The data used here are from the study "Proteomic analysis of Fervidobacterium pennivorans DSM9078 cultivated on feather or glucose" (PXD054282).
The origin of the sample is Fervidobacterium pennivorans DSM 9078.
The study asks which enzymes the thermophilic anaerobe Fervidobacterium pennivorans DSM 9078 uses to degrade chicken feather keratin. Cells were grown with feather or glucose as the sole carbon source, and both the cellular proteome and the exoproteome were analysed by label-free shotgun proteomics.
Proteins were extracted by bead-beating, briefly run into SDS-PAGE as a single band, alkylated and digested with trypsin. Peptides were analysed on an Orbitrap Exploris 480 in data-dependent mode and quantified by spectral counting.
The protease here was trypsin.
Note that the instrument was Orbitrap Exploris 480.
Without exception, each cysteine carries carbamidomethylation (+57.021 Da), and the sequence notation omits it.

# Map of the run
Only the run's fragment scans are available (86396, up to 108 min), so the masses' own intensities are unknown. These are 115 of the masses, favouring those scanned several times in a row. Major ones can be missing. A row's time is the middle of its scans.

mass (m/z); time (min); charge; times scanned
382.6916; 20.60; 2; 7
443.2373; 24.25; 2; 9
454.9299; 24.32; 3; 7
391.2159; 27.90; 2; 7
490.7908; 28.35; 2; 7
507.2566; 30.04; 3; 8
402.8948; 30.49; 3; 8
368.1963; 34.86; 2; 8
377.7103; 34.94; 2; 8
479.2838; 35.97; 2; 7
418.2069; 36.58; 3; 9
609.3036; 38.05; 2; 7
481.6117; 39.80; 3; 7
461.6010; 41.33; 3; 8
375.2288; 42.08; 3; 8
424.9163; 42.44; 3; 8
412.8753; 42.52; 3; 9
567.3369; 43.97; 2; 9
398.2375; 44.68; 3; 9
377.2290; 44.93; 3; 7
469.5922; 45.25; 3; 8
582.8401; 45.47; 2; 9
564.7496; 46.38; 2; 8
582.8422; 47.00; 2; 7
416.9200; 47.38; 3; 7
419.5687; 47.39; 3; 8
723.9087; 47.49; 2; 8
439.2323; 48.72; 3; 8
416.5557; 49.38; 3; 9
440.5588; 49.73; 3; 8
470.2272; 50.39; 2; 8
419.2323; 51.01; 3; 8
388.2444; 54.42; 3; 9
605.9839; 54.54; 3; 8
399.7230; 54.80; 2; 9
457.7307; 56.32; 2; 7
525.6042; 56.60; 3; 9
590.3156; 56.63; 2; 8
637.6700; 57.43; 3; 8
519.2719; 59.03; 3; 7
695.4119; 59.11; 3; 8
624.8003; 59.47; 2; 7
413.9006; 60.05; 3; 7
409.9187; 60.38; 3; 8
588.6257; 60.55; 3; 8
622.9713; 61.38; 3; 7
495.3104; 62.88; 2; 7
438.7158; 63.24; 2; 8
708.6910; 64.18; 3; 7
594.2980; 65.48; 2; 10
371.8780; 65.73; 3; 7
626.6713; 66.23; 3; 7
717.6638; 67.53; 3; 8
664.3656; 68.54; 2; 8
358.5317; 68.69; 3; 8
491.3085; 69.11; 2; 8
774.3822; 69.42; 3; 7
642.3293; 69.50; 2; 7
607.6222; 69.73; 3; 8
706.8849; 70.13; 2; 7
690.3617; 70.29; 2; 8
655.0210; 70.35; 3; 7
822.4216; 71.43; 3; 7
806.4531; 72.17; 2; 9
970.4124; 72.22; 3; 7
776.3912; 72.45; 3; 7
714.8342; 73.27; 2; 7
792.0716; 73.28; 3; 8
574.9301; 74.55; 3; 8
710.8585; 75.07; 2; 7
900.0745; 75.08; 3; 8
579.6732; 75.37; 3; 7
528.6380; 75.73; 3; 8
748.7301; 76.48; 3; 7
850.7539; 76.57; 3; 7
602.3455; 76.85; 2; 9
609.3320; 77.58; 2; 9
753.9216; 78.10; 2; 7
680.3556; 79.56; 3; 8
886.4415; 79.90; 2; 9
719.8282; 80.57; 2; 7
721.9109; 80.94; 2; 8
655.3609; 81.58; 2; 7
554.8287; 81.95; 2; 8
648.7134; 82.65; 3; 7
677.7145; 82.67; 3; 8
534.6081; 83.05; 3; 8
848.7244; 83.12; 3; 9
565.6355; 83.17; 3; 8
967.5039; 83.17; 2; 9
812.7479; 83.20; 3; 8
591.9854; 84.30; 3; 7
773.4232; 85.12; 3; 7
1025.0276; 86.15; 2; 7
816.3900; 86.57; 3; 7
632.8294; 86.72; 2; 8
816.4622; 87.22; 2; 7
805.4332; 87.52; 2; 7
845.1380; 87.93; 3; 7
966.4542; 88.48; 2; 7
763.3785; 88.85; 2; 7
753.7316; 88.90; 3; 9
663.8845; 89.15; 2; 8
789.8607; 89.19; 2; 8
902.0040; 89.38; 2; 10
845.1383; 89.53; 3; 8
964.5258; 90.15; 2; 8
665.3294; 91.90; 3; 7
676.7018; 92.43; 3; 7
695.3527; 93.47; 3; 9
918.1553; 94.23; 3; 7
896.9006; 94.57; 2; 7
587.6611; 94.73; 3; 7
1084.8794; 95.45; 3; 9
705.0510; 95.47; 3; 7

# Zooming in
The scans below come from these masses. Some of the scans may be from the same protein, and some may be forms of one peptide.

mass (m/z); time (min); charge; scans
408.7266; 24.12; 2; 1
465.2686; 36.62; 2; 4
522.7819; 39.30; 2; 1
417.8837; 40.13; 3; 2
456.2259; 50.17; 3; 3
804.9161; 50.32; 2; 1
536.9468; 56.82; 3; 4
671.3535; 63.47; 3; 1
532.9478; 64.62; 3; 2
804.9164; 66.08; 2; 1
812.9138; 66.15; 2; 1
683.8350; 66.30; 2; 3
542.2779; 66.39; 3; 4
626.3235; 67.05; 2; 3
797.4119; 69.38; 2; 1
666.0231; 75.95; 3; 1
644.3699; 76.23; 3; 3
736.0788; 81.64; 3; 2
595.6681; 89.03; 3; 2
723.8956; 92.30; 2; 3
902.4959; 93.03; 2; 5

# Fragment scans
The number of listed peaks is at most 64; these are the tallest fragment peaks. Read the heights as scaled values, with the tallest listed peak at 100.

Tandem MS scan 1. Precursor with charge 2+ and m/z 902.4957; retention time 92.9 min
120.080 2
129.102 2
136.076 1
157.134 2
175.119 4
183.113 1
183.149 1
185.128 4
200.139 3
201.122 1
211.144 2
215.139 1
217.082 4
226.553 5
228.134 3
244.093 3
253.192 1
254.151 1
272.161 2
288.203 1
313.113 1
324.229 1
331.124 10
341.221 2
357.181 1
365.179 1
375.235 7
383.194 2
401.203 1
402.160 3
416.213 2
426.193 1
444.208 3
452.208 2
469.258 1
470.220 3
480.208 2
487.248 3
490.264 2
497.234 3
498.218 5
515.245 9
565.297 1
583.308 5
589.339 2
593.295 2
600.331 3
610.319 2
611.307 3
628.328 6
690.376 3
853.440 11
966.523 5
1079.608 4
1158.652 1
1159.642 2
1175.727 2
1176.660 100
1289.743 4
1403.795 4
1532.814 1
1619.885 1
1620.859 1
Peak assignments: 136.076 (imm(Y)), 157.134 (a2), 175.119 (y1), 183.113 (internal TV-H2O), 183.149 (internal IP-CO), 185.128 (b2), 200.139 (internal NI-CO), 201.122 (internal TV), 211.144 (internal IP), 217.082 (internal SE), 228.134 (internal NI), 244.093 (internal EN), 254.151 (b3-H2O), 272.161 (b3), 288.203 (y2), 313.113 (internal SEN-H2O), 324.229 (internal IPL), 331.124 (internal SEN), 375.235 (y3), 383.194 (b4-H2O), 401.203 (b4), 402.160 (internal ASEN), 444.208 (internal SENI), 487.248 (a5), 490.264 (y4), 497.234 (b5-H2O), 498.218 (b5-NH3), 515.245 (b5), 600.331 (a6), 610.319 (b6-H2O), 611.307 (b6-NH3), 628.328 (b6), 690.376 (y6), 853.440 (y7), 966.523 (y8), 1079.608 (y9), 1158.652 (y10-H2O), 1159.642 (y10-NH3), 1176.660 (y10), 1289.743 (y11), 1403.795 (y12), 1532.814 (y13)
Proposed sequence: LASENIPLIYTVN(+0.98)SLR
Match confidence: very low
Not ruled out: IASENLPLIYTVN(+0.98)SLR (very low); LASENLPLIYTVN(+0.98)SLR (very low)
From: ABC-type dipeptide transport system, periplasmic component (Ferpe_1837, H9UEE5)

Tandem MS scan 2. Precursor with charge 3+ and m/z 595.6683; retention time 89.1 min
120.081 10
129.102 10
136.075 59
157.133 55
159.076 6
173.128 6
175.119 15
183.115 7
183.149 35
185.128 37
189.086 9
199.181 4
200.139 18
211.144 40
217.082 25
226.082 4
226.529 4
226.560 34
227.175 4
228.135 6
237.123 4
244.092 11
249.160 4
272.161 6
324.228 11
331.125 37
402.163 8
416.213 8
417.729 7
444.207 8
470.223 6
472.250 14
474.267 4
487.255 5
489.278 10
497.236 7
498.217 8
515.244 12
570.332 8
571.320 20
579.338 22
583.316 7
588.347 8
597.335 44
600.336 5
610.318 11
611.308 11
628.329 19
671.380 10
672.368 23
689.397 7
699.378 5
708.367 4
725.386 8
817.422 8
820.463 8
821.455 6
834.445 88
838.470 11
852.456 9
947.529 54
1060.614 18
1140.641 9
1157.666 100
Peak assignments: none made
Proposed sequence: none found

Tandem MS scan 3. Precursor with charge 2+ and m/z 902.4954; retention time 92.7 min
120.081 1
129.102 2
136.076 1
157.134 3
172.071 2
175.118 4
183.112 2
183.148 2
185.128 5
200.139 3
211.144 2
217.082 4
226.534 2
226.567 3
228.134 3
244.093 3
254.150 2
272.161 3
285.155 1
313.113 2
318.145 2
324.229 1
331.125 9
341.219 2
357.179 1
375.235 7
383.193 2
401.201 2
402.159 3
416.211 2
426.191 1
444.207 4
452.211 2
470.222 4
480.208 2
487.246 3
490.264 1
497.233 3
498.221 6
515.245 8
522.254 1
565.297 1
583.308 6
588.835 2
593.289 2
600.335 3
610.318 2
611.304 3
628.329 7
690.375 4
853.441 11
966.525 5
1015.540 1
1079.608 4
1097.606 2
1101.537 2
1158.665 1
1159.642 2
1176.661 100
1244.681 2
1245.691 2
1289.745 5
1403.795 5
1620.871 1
Peak assignments: 136.076 (imm(Y)), 157.134 (a2), 175.118 (y1), 183.148 (internal IP-CO), 185.128 (b2), 200.139 (internal NI-CO), 211.144 (internal IP), 217.082 (internal SE), 228.134 (internal NI), 244.093 (internal EN), 254.150 (b3-H2O), 272.161 (b3), 313.113 (internal SEN-H2O), 324.229 (internal IPL), 331.125 (internal SEN), 357.179 (internal ENI), 375.235 (y3), 383.193 (b4-H2O), 401.201 (b4), 402.159 (internal ASEN), 444.207 (internal SENI), 490.264 (y4), 497.233 (b5-H2O), 498.221 (b5-NH3), 515.245 (b5), 588.835 (y10++), 600.335 (a6), 610.318 (b6-H2O), 611.304 (b6-NH3), 628.329 (b6), 690.375 (y6), 853.441 (y7), 966.525 (y8), 1079.608 (y9), 1159.642 (y10-NH3), 1176.661 (y10), 1289.745 (y11), 1403.795 (y12)
Proposed sequence: LASENIPLIYTVN(+0.98)SLR
Match confidence: very low
Not ruled out: IASENLPLIYTVN(+0.98)SLR (very low); LASENLPLIYTVN(+0.98)SLR (very low)
From: ABC-type dipeptide transport system, periplasmic component (Ferpe_1837, H9UEE5)

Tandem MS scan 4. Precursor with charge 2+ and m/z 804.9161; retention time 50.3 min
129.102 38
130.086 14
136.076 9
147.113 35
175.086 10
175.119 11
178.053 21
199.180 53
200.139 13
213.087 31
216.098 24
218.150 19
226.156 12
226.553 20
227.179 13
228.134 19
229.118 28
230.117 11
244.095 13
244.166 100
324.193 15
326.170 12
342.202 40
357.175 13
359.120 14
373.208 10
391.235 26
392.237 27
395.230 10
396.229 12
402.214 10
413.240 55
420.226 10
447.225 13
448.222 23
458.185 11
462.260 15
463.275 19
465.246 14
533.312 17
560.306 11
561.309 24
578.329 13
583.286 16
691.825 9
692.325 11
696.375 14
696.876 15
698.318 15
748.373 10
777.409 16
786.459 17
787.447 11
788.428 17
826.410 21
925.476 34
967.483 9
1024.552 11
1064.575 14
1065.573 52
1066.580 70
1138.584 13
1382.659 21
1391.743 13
Peak assignments: 129.102 (y1-H2O), 130.086 (y1-NH3), 136.076 (imm(Y)), 147.113 (y1), 199.180 (a2), 200.139 (y2-H2O), 218.150 (y2), 227.179 (b2), 324.193 (b3-H2O), 342.202 (b3), 359.120 (internal DEN), 402.214 (y3-H2O), 420.226 (y3), 458.185 (internal DENV), 583.286 (y4), 691.825 (y11++), 692.325 (y11++ iso1), 698.318 (y5), 748.373 (y12++), 826.410 (y6), 925.476 (y7), 1024.552 (y8), 1138.584 (y9), 1382.659 (y11)
Proposed sequence: ILDENVVKDYW(+15.99)AK
Match confidence: high
From: ABC-type dipeptide transport system, periplasmic component (Ferpe_1837, H9UEE5)

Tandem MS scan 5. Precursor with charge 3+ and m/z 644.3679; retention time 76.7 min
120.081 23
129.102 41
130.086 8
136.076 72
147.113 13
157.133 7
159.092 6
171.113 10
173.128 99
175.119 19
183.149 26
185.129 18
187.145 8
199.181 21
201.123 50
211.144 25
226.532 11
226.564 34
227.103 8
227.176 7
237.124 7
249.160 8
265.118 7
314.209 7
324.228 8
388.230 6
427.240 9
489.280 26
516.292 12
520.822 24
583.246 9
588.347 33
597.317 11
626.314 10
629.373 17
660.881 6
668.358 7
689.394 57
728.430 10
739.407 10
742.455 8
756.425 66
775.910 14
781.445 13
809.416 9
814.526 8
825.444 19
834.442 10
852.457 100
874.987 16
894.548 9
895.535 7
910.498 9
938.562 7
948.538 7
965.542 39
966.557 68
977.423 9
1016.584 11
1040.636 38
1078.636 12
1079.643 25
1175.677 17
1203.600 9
Peak assignments: 136.076 (imm(Y)), 157.133 (internal LA-CO), 173.128 (internal TV-CO), 175.119 (y1), 183.149 (internal IP-CO), 185.129 (internal LA), 199.181 (internal LI-CO), 201.123 (internal TV), 211.144 (internal IP), 227.176 (internal LI), 237.124 (internal YT-CO), 265.118 (internal YT), 324.228 (internal IPL), 427.240 (b8++), 489.280 (y4), 588.347 (y5), 626.314 (b6-NH3), 689.394 (y6), 728.430 (a7), 756.425 (b7), 834.442 (y7-H2O), 852.457 (y7), 938.562 (a9), 965.542 (y8), 966.557 (b9), 1079.643 (b10), 1175.677 (y10)
Proposed sequence: KLASENIPLIYTVNSLR
Match confidence: very low
Not ruled out: KIASENLPLIYTVNSLR (very low); KLASENLPLIYTVNSLR (very low)
From: ABC-type dipeptide transport system, periplasmic component (Ferpe_1837, H9UEE5)

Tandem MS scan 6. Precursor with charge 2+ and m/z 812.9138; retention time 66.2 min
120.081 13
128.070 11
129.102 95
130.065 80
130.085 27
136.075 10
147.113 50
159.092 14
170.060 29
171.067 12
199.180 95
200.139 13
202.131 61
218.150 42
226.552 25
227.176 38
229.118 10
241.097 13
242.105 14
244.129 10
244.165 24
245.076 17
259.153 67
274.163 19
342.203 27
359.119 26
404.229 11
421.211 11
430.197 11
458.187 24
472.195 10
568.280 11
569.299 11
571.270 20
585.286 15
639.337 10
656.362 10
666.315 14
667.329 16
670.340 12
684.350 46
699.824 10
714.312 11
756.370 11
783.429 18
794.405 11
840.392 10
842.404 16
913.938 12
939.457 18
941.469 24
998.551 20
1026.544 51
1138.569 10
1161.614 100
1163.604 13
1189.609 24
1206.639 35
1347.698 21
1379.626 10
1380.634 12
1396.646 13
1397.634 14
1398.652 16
Against scan 4, this peptide measures about 16.00 Da heavier. Recurring here: scan 4's b2, b3, y1 and y2. Moved by the same mass, divided by the ion's charge: scan 4's y5 to 714.312, y6 to 842.404, y7 to 941.469, y11 to 1398.652, y11++ to 699.824.
Peak assignments: 129.102 (y1-H2O), 130.085 (y1-NH3), 136.075 (imm(Y)), 147.113 (y1), 159.092 (imm(W)), 199.180 (a2), 200.139 (y2-H2O), 218.150 (y2), 227.176 (b2), 342.203 (b3), 359.119 (internal DEN), 458.187 (internal DENV), 585.286 (b5), 656.362 (a6), 667.329 (b6-NH3), 684.350 (b6), 699.824 (y11++), 714.312 (y5), 756.370 (y12++), 783.429 (b7), 842.404 (y6), 941.469 (y7), 998.551 (a9), 1026.544 (b9), 1161.614 (a10), 1189.609 (b10), 1380.634 (y11-H2O), 1398.652 (y11)
Proposed sequence: ILDENVVKDYW(+31.99)AK
Match confidence: high
From: ABC-type dipeptide transport system, periplasmic component (Ferpe_1837, H9UEE5)

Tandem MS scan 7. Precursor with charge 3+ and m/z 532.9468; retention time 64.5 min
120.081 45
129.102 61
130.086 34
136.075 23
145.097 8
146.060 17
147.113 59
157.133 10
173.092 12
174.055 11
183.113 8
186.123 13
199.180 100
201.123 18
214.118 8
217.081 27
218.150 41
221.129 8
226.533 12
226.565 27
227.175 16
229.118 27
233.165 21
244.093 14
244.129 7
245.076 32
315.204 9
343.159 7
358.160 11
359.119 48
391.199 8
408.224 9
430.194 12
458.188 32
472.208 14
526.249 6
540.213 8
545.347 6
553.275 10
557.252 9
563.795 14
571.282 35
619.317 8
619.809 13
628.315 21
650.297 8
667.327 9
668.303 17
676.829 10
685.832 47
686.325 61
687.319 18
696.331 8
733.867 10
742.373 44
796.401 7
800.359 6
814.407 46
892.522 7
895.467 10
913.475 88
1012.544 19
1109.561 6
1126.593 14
Against scan 4, this peptide measures about 12.00 Da lighter. Recurring here: that scan's b2, y1 and y2. Moved by the same mass: that scan's y3 to 408.224, y4 to 571.282, y6 to 814.407, y7 to 913.475, y8 to 1012.544.
Peak assignments: 129.102 (y1-H2O), 130.086 (y1-NH3), 136.075 (imm(Y)), 147.113 (y1), 186.123 (internal NV-CO), 199.180 (a2), 201.123 (y2-NH3), 214.118 (internal NV), 217.081 (internal DE-CO), 218.150 (y2), 227.175 (b2), 229.118 (internal LD), 244.093 (internal EN), 244.129 (internal KD), 245.076 (internal DE), 343.159 (internal ENV), 358.160 (internal LDE), 359.119 (internal DEN), 391.199 (y3-NH3), 408.224 (y3), 458.188 (internal DENV), 553.275 (y4-H2O), 563.795 (y9++), 571.282 (y4), 619.317 (y10-H2O++), 619.809 (y10-NH3++), 628.315 (y10++), 667.327 (b6-NH3), 668.303 (y5-H2O), 676.829 (y11-H2O++), 685.832 (y11++), 733.867 (y12-NH3++), 742.373 (y12++), 796.401 (y6-H2O), 814.407 (y6), 895.467 (y7-H2O), 913.475 (y7), 1012.544 (y8), 1109.561 (y9-NH3), 1126.593 (y9)
Proposed sequence: ILDENVVKDYW(+3.99)AK
Match confidence: high
From: ABC-type dipeptide transport system, periplasmic component (Ferpe_1837, H9UEE5)

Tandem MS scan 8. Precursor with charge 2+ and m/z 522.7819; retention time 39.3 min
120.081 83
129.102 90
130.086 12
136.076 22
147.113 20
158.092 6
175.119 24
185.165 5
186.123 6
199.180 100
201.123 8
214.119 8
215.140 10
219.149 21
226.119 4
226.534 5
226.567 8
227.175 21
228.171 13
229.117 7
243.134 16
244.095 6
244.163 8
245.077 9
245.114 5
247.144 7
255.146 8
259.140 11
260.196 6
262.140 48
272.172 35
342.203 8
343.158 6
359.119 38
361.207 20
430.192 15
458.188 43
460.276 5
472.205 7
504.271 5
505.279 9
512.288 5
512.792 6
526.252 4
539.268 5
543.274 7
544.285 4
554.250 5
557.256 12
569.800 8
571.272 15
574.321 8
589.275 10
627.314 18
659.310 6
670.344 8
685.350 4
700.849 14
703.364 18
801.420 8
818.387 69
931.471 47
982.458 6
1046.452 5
Relative to scan 7, the neutral mass is about 552.27 Da lighter. Recurring here: scan 7's b2. Moved by the same mass: that scan's y6 to 262.140 (y2 here), y7 to 361.207 (y3 here), y8 to 460.276 (y4 here), y9 to 574.321 (y5 here).
Peak assignments: 199.180 (a2), 227.175 (b2), 245.114 (y2-NH3), 262.140 (y2), 342.203 (b3), 343.158 (internal ENV), 359.119 (internal DEN), 361.207 (y3), 458.188 (internal DENV), 460.276 (y4), 472.205 (internal LDEN), 574.321 (y5), 685.350 (y6-H2O), 703.364 (y6), 818.387 (y7), 931.471 (y8)
Proposed sequence: ILDENVVKD
Match confidence: very high
From: ABC-type dipeptide transport system, periplasmic component (Ferpe_1837, H9UEE5)

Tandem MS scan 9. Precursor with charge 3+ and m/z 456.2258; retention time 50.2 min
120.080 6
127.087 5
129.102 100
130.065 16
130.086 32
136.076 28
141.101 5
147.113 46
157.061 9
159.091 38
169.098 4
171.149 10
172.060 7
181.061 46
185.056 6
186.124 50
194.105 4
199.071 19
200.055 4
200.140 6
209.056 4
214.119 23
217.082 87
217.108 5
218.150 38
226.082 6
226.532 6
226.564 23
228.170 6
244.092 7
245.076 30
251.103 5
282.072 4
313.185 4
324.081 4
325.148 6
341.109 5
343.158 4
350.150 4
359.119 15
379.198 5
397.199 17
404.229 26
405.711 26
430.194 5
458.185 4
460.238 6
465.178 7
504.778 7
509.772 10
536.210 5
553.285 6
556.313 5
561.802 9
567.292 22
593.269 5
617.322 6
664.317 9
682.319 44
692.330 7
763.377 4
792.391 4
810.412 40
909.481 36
Peak assignments: 129.102 (y1-H2O), 130.086 (y1-NH3), 136.076 (imm(Y)), 147.113 (y1), 159.091 (imm(W)), 186.124 (internal NV-CO), 194.105 (y3-NH3++), 200.140 (y2-H2O), 214.119 (internal NV), 217.082 (a2), 218.150 (y2), 226.082 (internal EN-H2O), 228.170 (internal VK), 244.092 (internal EN), 245.076 (b2), 313.185 (internal NVV), 325.148 (internal ENV-H2O), 341.109 (b3-H2O), 343.158 (internal ENV), 350.150 (internal YW), 359.119 (b3), 397.199 (y6-NH3++), 404.229 (y3), 405.711 (y6++), 430.194 (a4), 458.185 (b4), 465.178 (internal DYW), 504.778 (y8++), 536.210 (internal DYWA), 553.285 (y9-NH3++), 561.802 (y9++), 567.292 (y4), 593.269 (internal KDYW), 617.322 (y10-H2O++), 682.319 (y5), 810.412 (y6), 909.481 (y7)
Proposed sequence: DENVVKDYWAK
Match confidence: very high
From: ABC-type dipeptide transport system, periplasmic component (Ferpe_1837, H9UEE5)

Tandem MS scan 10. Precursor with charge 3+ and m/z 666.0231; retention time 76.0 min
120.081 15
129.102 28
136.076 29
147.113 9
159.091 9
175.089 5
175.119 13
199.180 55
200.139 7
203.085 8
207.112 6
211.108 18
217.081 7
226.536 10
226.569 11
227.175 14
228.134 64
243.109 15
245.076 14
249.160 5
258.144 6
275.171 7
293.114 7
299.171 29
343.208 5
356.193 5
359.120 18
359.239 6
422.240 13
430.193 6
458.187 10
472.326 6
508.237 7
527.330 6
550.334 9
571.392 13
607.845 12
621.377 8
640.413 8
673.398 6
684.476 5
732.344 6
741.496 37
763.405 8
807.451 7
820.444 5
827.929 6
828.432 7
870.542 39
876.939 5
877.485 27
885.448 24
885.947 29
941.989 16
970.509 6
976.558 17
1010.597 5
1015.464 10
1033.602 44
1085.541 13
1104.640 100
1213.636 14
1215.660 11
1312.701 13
Compared with scan 8, this peptide measures about 951.50 Da heavier. Recurring here: that scan's b2. Shifted by that mass: that scan's y2 to 1213.636 (y9 here), y3 to 1312.701 (y10 here).
Peak assignments: 120.081 (imm(F)), 129.102 (y1-H2O), 136.076 (imm(Y)), 147.113 (y1), 159.091 (imm(W)), 199.180 (a2), 227.175 (b2), 258.144 (y2-NH3), 275.171 (y2), 359.120 (internal DEN), 422.240 (y3), 458.187 (internal DENV), 550.334 (y4), 621.377 (y5), 763.405 (y12++), 807.451 (y6), 827.929 (y13++), 828.432 (y13++ iso1), 876.939 (y14-NH3++), 885.448 (y14++), 885.947 (y14++ iso1), 941.989 (y15++), 970.509 (y7), 1085.541 (y8), 1213.636 (y9), 1312.701 (y10)
Proposed sequence: ILDENVVKDYWAKFQK
Match confidence: very high
From: ABC-type dipeptide transport system, periplasmic component (Ferpe_1837, H9UEE5)
Likely also present: VQAYEGIVIAIR (2+), giving 175.119 (y1), 228.134 (b2), 299.171 (b3), 359.239 (y3), 472.326 (y4), 571.392 (y5), 684.476 (y6), 741.496 (y7), 870.542 (y8), 1033.602 (y9), 1104.640 (y10)

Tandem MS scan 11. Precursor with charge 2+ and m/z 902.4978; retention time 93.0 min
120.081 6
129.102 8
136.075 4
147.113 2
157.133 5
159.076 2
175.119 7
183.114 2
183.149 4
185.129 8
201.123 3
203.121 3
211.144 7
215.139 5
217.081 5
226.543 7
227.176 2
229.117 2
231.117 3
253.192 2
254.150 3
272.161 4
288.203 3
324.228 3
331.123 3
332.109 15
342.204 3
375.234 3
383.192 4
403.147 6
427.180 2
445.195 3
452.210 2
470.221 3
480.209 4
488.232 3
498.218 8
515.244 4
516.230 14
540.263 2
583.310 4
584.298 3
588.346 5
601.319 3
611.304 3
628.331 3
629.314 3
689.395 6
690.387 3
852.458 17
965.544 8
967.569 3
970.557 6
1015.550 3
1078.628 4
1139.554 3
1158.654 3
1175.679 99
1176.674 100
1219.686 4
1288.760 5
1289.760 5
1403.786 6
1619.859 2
Peak assignments: 136.075 (imm(Y)), 157.133 (a2), 159.076 (internal AS), 175.119 (y1), 183.114 (internal TV-H2O), 183.149 (internal IP-CO), 185.129 (b2), 201.123 (internal TV), 211.144 (internal IP), 217.081 (internal SE), 227.176 (internal LI), 229.117 (internal N(+0.98)I), 254.150 (b3-H2O), 272.161 (b3), 288.203 (y2), 324.228 (internal IPL), 332.109 (internal SEN(+0.98)), 375.234 (y3), 383.192 (b4-H2O), 403.147 (internal ASEN(+0.98)), 445.195 (internal SEN(+0.98)I), 488.232 (a5), 498.218 (b5-H2O), 516.230 (b5), 588.346 (y5), 601.319 (a6), 611.304 (b6-H2O), 629.314 (b6), 689.395 (y6), 852.458 (y7), 965.544 (y8), 1078.628 (y9), 1158.654 (y10-NH3), 1175.679 (y10), 1176.674 (y10 iso1), 1288.760 (y11), 1289.760 (y11 iso1), 1403.786 (y12), 1619.859 (y14)
Proposed sequence: LASEN(+0.98)IPLIYTVNSLR
Match confidence: very low
Not ruled out: IASEN(+0.98)LPLIYTVNSLR (very low); LASEN(+0.98)LPLIYTVNSLR (very low)
From: ABC-type dipeptide transport system, periplasmic component (Ferpe_1837, H9UEE5)

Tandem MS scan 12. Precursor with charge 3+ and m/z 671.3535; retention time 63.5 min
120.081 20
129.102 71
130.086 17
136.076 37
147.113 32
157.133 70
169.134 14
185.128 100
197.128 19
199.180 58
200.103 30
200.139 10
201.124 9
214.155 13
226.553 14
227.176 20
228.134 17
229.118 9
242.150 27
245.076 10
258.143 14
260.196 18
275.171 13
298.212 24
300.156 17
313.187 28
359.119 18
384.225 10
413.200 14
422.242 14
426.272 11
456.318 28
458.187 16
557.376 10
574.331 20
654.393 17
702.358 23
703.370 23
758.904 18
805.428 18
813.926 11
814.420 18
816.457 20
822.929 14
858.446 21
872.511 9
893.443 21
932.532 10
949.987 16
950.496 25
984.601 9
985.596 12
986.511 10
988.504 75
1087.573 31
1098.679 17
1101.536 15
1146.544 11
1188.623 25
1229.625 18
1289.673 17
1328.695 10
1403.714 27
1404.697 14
Compared with scan 10, this peptide measures about 15.99 Da heavier. The peaks in common include that scan's b2, y1, y2 and y3. Moved by the same mass, divided by the ion's charge: that scan's y7 to 986.511, y8 to 1101.536, y9 to 1229.625, y10 to 1328.695, y14++ to 893.443.
Peak assignments: 120.081 (imm(F)), 129.102 (y1-H2O), 130.086 (y1-NH3), 136.076 (imm(Y)), 147.113 (y1), 199.180 (a2), 227.176 (b2), 258.143 (y2-NH3), 275.171 (y2), 313.187 (internal NVV), 359.119 (internal DEN), 422.242 (y3), 458.187 (internal DENV), 893.443 (y14++), 949.987 (y15++), 950.496 (y15++ iso1), 986.511 (y7), 1101.536 (y8), 1229.625 (y9), 1328.695 (y10)
Proposed sequence: ILDENVVKDYW(+15.99)AKFQK
Match confidence: moderate
From: ABC-type dipeptide transport system, periplasmic component (Ferpe_1837, H9UEE5), if the peptide is right

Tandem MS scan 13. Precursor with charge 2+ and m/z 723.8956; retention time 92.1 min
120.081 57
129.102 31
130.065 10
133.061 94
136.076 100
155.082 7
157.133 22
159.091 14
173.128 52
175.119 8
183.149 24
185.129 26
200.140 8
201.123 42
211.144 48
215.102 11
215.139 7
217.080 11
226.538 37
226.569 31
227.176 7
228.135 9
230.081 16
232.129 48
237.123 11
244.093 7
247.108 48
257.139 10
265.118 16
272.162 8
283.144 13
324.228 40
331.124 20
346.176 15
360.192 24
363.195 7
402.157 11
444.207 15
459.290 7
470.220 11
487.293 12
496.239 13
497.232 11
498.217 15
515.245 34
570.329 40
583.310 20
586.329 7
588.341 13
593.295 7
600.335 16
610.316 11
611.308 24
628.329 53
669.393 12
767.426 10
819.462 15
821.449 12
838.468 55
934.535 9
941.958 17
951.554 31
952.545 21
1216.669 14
Peak assignments: 133.061 (y1), 136.076 (imm(Y)), 157.133 (a2), 173.128 (internal TV-CO), 183.149 (internal IP-CO), 185.129 (b2), 200.140 (internal NI-CO), 201.123 (internal TV), 211.144 (internal IP), 215.102 (y2-NH3), 217.080 (internal SE), 227.176 (internal LI), 228.135 (internal NI), 232.129 (y2), 237.123 (internal YT-CO), 244.093 (internal EN), 247.108 (internal YT-H2O), 265.118 (internal YT), 272.162 (b3), 324.228 (internal IPL), 331.124 (internal SEN), 444.207 (internal SENI), 487.293 (internal PLIY), 496.239 (y4), 497.232 (b5-H2O), 498.217 (b5-NH3), 515.245 (b5), 588.341 (internal PLIYT), 600.335 (a6), 610.316 (b6-H2O), 611.308 (b6-NH3), 628.329 (b6), 819.462 (y7), 838.468 (b8), 951.554 (b9)
Proposed sequence: LASENIPLIYTVN
Match confidence: very low
Not ruled out: IASENLPLIYTVN (very low); LASENLPLIYTVN (very low)
From: ABC-type dipeptide transport system, periplasmic component (Ferpe_1837, H9UEE5)

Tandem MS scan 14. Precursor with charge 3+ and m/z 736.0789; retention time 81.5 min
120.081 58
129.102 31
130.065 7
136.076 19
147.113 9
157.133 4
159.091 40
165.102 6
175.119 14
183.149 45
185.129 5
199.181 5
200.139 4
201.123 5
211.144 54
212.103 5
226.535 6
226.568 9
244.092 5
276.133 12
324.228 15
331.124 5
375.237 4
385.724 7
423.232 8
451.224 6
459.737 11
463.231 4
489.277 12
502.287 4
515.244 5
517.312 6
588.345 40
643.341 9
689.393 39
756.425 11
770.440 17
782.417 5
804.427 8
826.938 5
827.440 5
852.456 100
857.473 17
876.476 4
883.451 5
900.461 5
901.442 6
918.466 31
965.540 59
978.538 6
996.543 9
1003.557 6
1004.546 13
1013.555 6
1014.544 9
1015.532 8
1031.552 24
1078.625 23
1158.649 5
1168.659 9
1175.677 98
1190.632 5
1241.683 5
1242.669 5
Peak assignments: 120.081 (imm(F)), 136.076 (imm(Y)), 157.133 (internal LA-CO), 175.119 (y1), 183.149 (internal IP-CO), 185.129 (internal LA), 201.123 (internal TV), 211.144 (internal IP), 244.092 (internal EN), 276.133 (b2), 324.228 (internal IPL), 331.124 (internal SEN), 375.237 (y3), 451.224 (b8-NH3++), 459.737 (b8++), 489.277 (y4), 517.312 (b4), 588.345 (b5), 689.393 (y6), 804.427 (b7), 852.456 (y7), 900.461 (b8-H2O), 901.442 (b8-NH3), 918.466 (b8), 965.540 (y8), 1003.557 (a9), 1031.552 (b9), 1078.625 (y9), 1158.649 (y10-NH3), 1175.677 (y10), 1241.683 (b11)
Proposed sequence: FQKLASENIPLIYTVNSLR
Match confidence: very low
Not ruled out: FQKIASENLPLIYTVNSLR (very low); FQKLASENLPLIYTVNSLR (very low)
From: ABC-type dipeptide transport system, periplasmic component (Ferpe_1837, H9UEE5)

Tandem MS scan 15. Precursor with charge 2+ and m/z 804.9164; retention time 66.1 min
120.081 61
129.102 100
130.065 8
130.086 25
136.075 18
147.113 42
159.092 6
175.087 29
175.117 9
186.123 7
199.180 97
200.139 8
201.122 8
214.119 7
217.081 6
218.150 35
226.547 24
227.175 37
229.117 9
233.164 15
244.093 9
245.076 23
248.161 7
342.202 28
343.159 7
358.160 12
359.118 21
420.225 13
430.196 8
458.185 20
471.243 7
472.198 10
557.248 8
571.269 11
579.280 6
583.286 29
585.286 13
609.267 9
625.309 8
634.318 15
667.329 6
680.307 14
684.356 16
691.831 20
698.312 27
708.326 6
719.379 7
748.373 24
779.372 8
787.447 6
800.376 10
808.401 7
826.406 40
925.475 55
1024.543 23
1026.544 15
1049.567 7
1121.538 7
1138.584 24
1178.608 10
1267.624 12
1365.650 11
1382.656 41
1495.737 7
Same precursor as scan 4, but 16 min later. Recurring here: that scan's y5, y6, y7, y8, y9, y11, y11++ and y12++.
Peak assignments: 129.102 (y1-H2O), 130.086 (y1-NH3), 136.075 (imm(Y)), 147.113 (y1), 159.092 (imm(W)), 186.123 (internal NV-CO), 199.180 (a2), 200.139 (y2-H2O), 201.122 (y2-NH3), 214.119 (internal NV), 217.081 (internal DE-CO), 218.150 (y2), 227.175 (b2), 229.117 (internal LD), 244.093 (internal EN), 245.076 (internal DE), 342.202 (b3), 343.159 (internal ENV), 358.160 (internal LDE), 359.118 (internal DEN), 420.225 (y3), 458.185 (internal DENV), 471.243 (b4), 583.286 (y4), 585.286 (b5), 609.267 (internal KDYW(+15.99)), 625.309 (y10-H2O++), 634.318 (y10++), 667.329 (b6-NH3), 680.307 (y5-H2O), 684.356 (b6), 691.831 (y11++), 698.312 (y5), 748.373 (y12++), 808.401 (y6-H2O), 826.406 (y6), 925.475 (y7), 1024.543 (y8), 1026.544 (b9), 1138.584 (y9), 1267.624 (y10), 1382.656 (y11), 1495.737 (y12)
Proposed sequence: ILDENVVKDYW(+15.99)AK
Match confidence: high
From: ABC-type dipeptide transport system, periplasmic component (Ferpe_1837, H9UEE5)

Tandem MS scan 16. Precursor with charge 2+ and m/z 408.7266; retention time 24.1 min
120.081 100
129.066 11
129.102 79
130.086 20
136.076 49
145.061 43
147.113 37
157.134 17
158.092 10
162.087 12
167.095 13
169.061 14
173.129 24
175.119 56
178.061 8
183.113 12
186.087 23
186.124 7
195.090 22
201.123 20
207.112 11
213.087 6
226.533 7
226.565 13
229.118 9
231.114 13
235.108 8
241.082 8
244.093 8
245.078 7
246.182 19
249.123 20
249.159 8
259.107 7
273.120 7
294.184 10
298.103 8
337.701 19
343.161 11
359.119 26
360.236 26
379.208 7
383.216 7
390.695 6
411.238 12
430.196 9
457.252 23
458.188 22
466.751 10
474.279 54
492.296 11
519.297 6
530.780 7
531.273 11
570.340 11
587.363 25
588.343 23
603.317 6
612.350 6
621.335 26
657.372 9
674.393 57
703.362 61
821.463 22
Peak assignments: 129.102 (y1-H2O), 130.086 (y1-NH3), 147.113 (y1), 201.123 (a2), 229.118 (b2), 246.182 (y2), 703.362 (y6)
Proposed sequence: LDENVVK
Match confidence: low
From: ABC-type dipeptide transport system, periplasmic component (Ferpe_1837, H9UEE5), if the peptide is right

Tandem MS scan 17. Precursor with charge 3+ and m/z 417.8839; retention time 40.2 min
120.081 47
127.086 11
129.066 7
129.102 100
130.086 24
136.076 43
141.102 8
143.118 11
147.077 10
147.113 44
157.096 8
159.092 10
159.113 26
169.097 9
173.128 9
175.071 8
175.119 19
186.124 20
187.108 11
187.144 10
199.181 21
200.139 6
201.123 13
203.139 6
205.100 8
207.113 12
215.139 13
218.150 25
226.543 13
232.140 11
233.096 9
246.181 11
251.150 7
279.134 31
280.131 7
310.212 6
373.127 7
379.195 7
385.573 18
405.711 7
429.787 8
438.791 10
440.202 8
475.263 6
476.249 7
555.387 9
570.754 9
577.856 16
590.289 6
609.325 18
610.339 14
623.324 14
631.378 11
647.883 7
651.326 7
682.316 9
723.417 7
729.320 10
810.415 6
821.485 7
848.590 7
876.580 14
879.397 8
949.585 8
Against scan 9, the neutral mass is about 115.03 Da lighter. The peaks in common include scan 9's y1, y2, y5, y6 and y6++.
Peak assignments: 129.102 (y1-H2O), 130.086 (y1-NH3), 136.076 (imm(Y)), 147.113 (y1), 159.092 (imm(W)), 200.139 (y2-H2O), 201.123 (y2-NH3), 218.150 (y2), 405.711 (y6++), 682.316 (y5), 810.415 (y6)
Proposed sequence: ENVVKDYWAK
Match confidence: moderate
From: ABC-type dipeptide transport system, periplasmic component (Ferpe_1837, H9UEE5), if the peptide is right

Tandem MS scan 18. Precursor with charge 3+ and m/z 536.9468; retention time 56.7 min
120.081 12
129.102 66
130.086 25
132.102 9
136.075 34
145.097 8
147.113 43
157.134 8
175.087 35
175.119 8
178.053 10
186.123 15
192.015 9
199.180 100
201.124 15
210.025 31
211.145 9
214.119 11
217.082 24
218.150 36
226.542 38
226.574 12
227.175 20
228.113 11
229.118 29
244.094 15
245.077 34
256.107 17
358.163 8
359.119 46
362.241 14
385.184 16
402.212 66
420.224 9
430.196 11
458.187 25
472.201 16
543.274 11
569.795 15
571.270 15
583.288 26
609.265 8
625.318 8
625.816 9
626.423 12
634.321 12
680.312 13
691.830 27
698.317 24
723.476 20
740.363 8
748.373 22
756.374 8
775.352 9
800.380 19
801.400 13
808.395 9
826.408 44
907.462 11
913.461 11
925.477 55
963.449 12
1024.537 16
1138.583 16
The same neutral mass as scan 15, at another charge, but 9 min earlier. Shared peaks include that scan's y5, y6, y7, y8, y9, y10++, y11++ and y12++.
Peak assignments: 129.102 (y1-H2O), 130.086 (y1-NH3), 136.075 (imm(Y)), 147.113 (y1), 186.123 (internal NV-CO), 199.180 (a2), 201.124 (y2-NH3), 214.119 (internal NV), 217.082 (internal DE-CO), 218.150 (y2), 227.175 (b2), 229.118 (internal LD), 244.094 (internal EN), 245.077 (internal DE), 358.163 (internal LDE), 359.119 (internal DEN), 402.212 (y3-H2O), 420.224 (y3), 458.187 (internal DENV), 472.201 (internal LDEN), 569.795 (y9++), 583.288 (y4), 609.265 (internal KDYW(+15.99)), 625.318 (y10-H2O++), 625.816 (y10-H2O++ iso1), 634.321 (y10++), 680.312 (y5-H2O), 691.830 (y11++), 698.317 (y5), 748.373 (y12++), 808.395 (y6-H2O), 826.408 (y6), 907.462 (y7-H2O), 925.477 (y7), 1024.537 (y8), 1138.583 (y9)
Proposed sequence: ILDENVVKDYW(+15.99)AK
Match confidence: high
From: ABC-type dipeptide transport system, periplasmic component (Ferpe_1837, H9UEE5)

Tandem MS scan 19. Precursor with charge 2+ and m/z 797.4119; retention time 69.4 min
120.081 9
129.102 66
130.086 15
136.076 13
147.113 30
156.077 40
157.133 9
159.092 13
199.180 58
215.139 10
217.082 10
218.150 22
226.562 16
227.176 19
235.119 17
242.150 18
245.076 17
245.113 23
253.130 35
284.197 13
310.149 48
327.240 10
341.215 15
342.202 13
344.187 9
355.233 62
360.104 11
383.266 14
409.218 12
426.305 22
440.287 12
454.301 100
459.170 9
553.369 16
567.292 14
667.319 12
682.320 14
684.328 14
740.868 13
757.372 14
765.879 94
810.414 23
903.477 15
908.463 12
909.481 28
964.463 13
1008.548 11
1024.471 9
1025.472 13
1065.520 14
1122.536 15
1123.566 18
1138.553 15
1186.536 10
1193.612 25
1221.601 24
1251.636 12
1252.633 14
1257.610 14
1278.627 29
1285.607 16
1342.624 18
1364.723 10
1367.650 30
Against scan 7, this peptide measures about 3.01 Da lighter. Recurring here: scan 7's b2, y1 and y2. Moved by the same mass, divided by the ion's charge: scan 7's y11++ to 684.328, y12++ to 740.868.
Peak assignments: 129.102 (y1-H2O), 130.086 (y1-NH3), 136.076 (imm(Y)), 147.113 (y1), 159.092 (imm(W)), 199.180 (a2), 218.150 (y2), 227.176 (b2), 327.240 (internal VVK), 342.202 (b3), 360.104 (internal DEN(+0.98)), 459.170 (internal DEN(+0.98)V), 567.292 (y4), 682.320 (y5), 684.328 (y11++), 740.868 (y12++), 810.414 (y6), 909.481 (y7), 1008.548 (y8), 1367.650 (y11)
Proposed sequence: ILDEN(+0.98)VVKDYWAK
Match confidence: very high
From: ABC-type dipeptide transport system, periplasmic component (Ferpe_1837, H9UEE5)

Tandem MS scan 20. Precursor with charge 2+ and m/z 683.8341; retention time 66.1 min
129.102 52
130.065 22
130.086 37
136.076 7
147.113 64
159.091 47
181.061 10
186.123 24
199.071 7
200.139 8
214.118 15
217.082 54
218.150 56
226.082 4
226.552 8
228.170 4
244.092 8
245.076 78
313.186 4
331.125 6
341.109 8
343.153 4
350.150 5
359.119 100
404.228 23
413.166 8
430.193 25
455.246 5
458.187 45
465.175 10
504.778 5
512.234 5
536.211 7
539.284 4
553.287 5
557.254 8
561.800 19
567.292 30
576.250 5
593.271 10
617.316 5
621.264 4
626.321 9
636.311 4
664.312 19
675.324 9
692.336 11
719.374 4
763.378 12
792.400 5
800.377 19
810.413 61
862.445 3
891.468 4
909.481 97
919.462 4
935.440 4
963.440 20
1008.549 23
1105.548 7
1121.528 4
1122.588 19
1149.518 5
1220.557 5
Same neutral mass as scan 9, in a different charge state, but 16 min later. The peaks in common include that scan's y1, y2, y3, y4, y6, y7, y8++ and y9++.
Peak assignments: 129.102 (y1-H2O), 130.086 (y1-NH3), 136.076 (imm(Y)), 147.113 (y1), 159.091 (imm(W)), 186.123 (internal NV-CO), 200.139 (y2-H2O), 214.118 (internal NV), 217.082 (a2), 218.150 (y2), 226.082 (internal EN-H2O), 228.170 (internal VK), 244.092 (internal EN), 245.076 (b2), 313.186 (internal NVV), 331.125 (a3), 341.109 (b3-H2O), 350.150 (internal YW), 359.119 (b3), 404.228 (y3), 430.193 (a4), 455.246 (y7++), 458.187 (b4), 465.175 (internal DYW), 504.778 (y8++), 536.211 (internal DYWA), 553.287 (y9-NH3++), 557.254 (b5), 561.800 (y9++), 567.292 (y4), 593.271 (internal KDYW), 617.316 (y10-H2O++), 626.321 (y10++), 664.312 (y5-H2O), 675.324 (prec-NH3++), 792.400 (y6-H2O), 800.377 (b7), 810.413 (y6), 891.468 (y7-H2O), 909.481 (y7), 935.440 (a8), 963.440 (b8), 1008.549 (y8), 1121.528 (a9), 1122.588 (y9), 1149.518 (b9), 1220.557 (b10)
Proposed sequence: DENVVKDYWAK
Match confidence: very high
From: ABC-type dipeptide transport system, periplasmic component (Ferpe_1837, H9UEE5)

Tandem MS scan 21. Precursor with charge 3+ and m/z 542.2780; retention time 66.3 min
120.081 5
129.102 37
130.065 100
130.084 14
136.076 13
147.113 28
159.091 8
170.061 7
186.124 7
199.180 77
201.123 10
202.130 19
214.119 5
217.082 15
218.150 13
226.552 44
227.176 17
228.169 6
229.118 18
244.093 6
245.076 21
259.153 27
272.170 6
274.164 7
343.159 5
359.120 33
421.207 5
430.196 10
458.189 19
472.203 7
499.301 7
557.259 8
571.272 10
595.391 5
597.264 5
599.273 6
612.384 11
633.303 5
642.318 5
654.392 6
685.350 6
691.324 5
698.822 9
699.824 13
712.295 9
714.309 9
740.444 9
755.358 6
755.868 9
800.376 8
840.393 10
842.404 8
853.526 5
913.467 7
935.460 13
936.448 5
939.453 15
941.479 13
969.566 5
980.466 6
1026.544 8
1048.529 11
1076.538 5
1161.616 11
The same neutral mass as scan 6, in a different charge state and at about the same time. Shared peaks include scan 6's b2, b9, y1, y2, y5, y6, y7 and y11++.
Peak assignments: 129.102 (y1-H2O), 130.084 (y1-NH3), 136.076 (imm(Y)), 147.113 (y1), 159.091 (imm(W)), 199.180 (a2), 201.123 (y2-NH3), 218.150 (y2), 227.176 (b2), 343.159 (internal ENV), 359.120 (internal DEN), 458.189 (internal DENV), 472.203 (internal LDEN), 633.303 (y10-H2O++), 642.318 (y10++), 691.324 (y11-NH3++), 699.824 (y11++), 714.309 (y5), 842.404 (y6), 941.479 (y7), 1026.544 (b9)
Proposed sequence: ILDENVVKDYW(+31.99)AK
Match confidence: high
From: ABC-type dipeptide transport system, periplasmic component (Ferpe_1837, H9UEE5)

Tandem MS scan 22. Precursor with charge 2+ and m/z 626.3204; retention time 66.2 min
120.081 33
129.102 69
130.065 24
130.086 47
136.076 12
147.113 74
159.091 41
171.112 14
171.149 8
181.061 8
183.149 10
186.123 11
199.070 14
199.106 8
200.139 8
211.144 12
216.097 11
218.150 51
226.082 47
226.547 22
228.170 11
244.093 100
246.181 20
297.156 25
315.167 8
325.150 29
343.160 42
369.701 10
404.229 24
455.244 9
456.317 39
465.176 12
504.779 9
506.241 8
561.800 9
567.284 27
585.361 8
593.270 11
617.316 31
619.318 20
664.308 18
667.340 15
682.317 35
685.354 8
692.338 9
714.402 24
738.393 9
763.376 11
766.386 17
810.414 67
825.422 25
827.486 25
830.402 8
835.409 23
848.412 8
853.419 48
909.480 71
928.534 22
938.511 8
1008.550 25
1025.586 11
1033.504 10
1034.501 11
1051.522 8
Relative to scan 20, this peptide measures about 115.03 Da lighter. The peaks in common include scan 20's y2, y3, y6, y7, y7++, y8, y8++ and y9++. Shifted by that mass: that scan's b3 to 244.093 (b2 here), b4 to 343.160 (b3 here), b7 to 685.354 (b6 here), b8 to 848.412 (b7 here), b9 to 1034.501 (b8 here).
Peak assignments: 129.102 (y1-H2O), 130.086 (y1-NH3), 136.076 (imm(Y)), 147.113 (y1), 159.091 (imm(W)), 200.139 (y2-H2O), 216.097 (a2), 218.150 (y2), 226.082 (b2-H2O), 228.170 (internal VK), 244.093 (b2), 315.167 (a3), 325.150 (b3-H2O), 343.160 (b3), 404.229 (y3), 455.244 (y7++), 465.176 (internal DYW), 504.779 (y8++), 561.800 (y9++), 593.270 (internal KDYW), 617.316 (prec-H2O++), 664.308 (y5-H2O), 667.340 (b6-H2O), 682.317 (y5), 685.354 (b6), 810.414 (y6), 830.402 (b7-H2O), 848.412 (b7), 909.480 (y7), 1008.550 (y8), 1034.501 (b8)
Proposed sequence: ENVVKDYWAK
Match confidence: very high
From: ABC-type dipeptide transport system, periplasmic component (Ferpe_1837, H9UEE5)

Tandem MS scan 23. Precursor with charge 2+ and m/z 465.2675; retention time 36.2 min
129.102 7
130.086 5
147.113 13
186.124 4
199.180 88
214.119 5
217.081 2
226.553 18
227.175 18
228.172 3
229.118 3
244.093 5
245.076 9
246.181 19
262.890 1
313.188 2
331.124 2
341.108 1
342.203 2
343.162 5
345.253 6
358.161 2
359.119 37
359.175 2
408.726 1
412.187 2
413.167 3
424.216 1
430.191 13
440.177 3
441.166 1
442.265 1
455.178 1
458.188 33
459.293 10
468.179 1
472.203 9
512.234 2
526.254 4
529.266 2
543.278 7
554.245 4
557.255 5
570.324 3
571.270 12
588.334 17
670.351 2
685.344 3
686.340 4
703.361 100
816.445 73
Compared with scan 8, this peptide measures about 115.03 Da lighter. The peaks in common include that scan's b2 and b3. Moved by the same mass: scan 8's y2 to 147.113 (y1 here), y3 to 246.181 (y2 here), y4 to 345.253 (y3 here), y5 to 459.293 (y4 here), y6 to 588.334 (y5 here).
Peak assignments: 129.102 (y1-H2O), 130.086 (y1-NH3), 147.113 (y1), 186.124 (internal NV-CO), 199.180 (a2), 214.119 (internal NV), 217.081 (internal DE-CO), 227.175 (b2), 228.172 (y2-H2O), 229.118 (internal LD), 244.093 (internal EN), 245.076 (internal DE), 246.181 (y2), 313.188 (internal NVV), 341.108 (internal DEN-H2O), 342.203 (b3), 343.162 (internal ENV), 345.253 (y3), 358.161 (internal LDE), 359.119 (internal DEN), 408.726 (y7++), 442.265 (y4-NH3), 458.188 (internal DENV), 459.293 (y4), 472.203 (internal LDEN), 570.324 (y5-H2O), 588.334 (y5), 685.344 (y6-H2O), 686.340 (y6-NH3), 703.361 (y6), 816.445 (y7)
Proposed sequence: ILDENVVK
Match confidence: very high
From: ABC-type dipeptide transport system, periplasmic component (Ferpe_1837, H9UEE5)

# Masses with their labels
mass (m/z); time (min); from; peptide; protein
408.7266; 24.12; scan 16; LDENVVK (only a guess); ABC-type dipeptide transport system, periplasmic component (H9UEE5), if the peptide is right
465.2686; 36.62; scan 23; ILDENVVK; ABC-type dipeptide transport system, periplasmic component (H9UEE5)
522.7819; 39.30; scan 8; ILDENVVKD; ABC-type dipeptide transport system, periplasmic component (H9UEE5)
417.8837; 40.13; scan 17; ENVVKDYWAK (uncertain); ABC-type dipeptide transport system, periplasmic component (H9UEE5), if the peptide is right
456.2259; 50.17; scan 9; DENVVKDYWAK; ABC-type dipeptide transport system, periplasmic component (H9UEE5)
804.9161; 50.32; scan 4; ILDENVVKDYW(+15.99)AK; ABC-type dipeptide transport system, periplasmic component (H9UEE5)
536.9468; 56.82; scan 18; ILDENVVKDYW(+15.99)AK; ABC-type dipeptide transport system, periplasmic component (H9UEE5)
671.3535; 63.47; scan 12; ILDENVVKDYW(+15.99)AKFQK (uncertain); ABC-type dipeptide transport system, periplasmic component (H9UEE5), if the peptide is right
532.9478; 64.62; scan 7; ILDENVVKDYW(+3.99)AK; ABC-type dipeptide transport system, periplasmic component (H9UEE5)
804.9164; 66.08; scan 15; ILDENVVKDYW(+15.99)AK; ABC-type dipeptide transport system, periplasmic component (H9UEE5)
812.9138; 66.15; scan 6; ILDENVVKDYW(+31.99)AK; ABC-type dipeptide transport system, periplasmic component (H9UEE5)
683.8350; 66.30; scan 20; DENVVKDYWAK; ABC-type dipeptide transport system, periplasmic component (H9UEE5)
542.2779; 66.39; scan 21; ILDENVVKDYW(+31.99)AK; ABC-type dipeptide transport system, periplasmic component (H9UEE5)
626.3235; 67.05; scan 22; ENVVKDYWAK; ABC-type dipeptide transport system, periplasmic component (H9UEE5)
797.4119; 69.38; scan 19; ILDEN(+0.98)VVKDYWAK; ABC-type dipeptide transport system, periplasmic component (H9UEE5)
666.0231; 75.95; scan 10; ILDENVVKDYWAKFQK; ABC-type dipeptide transport system, periplasmic component (H9UEE5)
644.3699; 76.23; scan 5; KLASENIPLIYTVNSLR (I or L uncertain); ABC-type dipeptide transport system, periplasmic component (H9UEE5)
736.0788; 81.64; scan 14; FQKLASENIPLIYTVNSLR (I or L uncertain); ABC-type dipeptide transport system, periplasmic component (H9UEE5)
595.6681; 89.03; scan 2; no label; -
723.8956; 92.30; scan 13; LASENIPLIYTVN (I or L uncertain); ABC-type dipeptide transport system, periplasmic component (H9UEE5)
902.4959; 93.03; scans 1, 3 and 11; LASEN(+0.98)IPLIYTVNSLR (I or L uncertain); ABC-type dipeptide transport system, periplasmic component (H9UEE5)

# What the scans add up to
- Scans 1, 3, 4, 5, 6, 7, 8, 9, 10, 11, 13, 14, 15, 18, 19, 20, 21, 22 and 23: 10 peptides of ABC-type dipeptide transport system, periplasmic component (Ferpe_1837, H9UEE5). These scans cover residues 516-547 of its 577 residues. Scans 12, 16 and 17 may belong here too.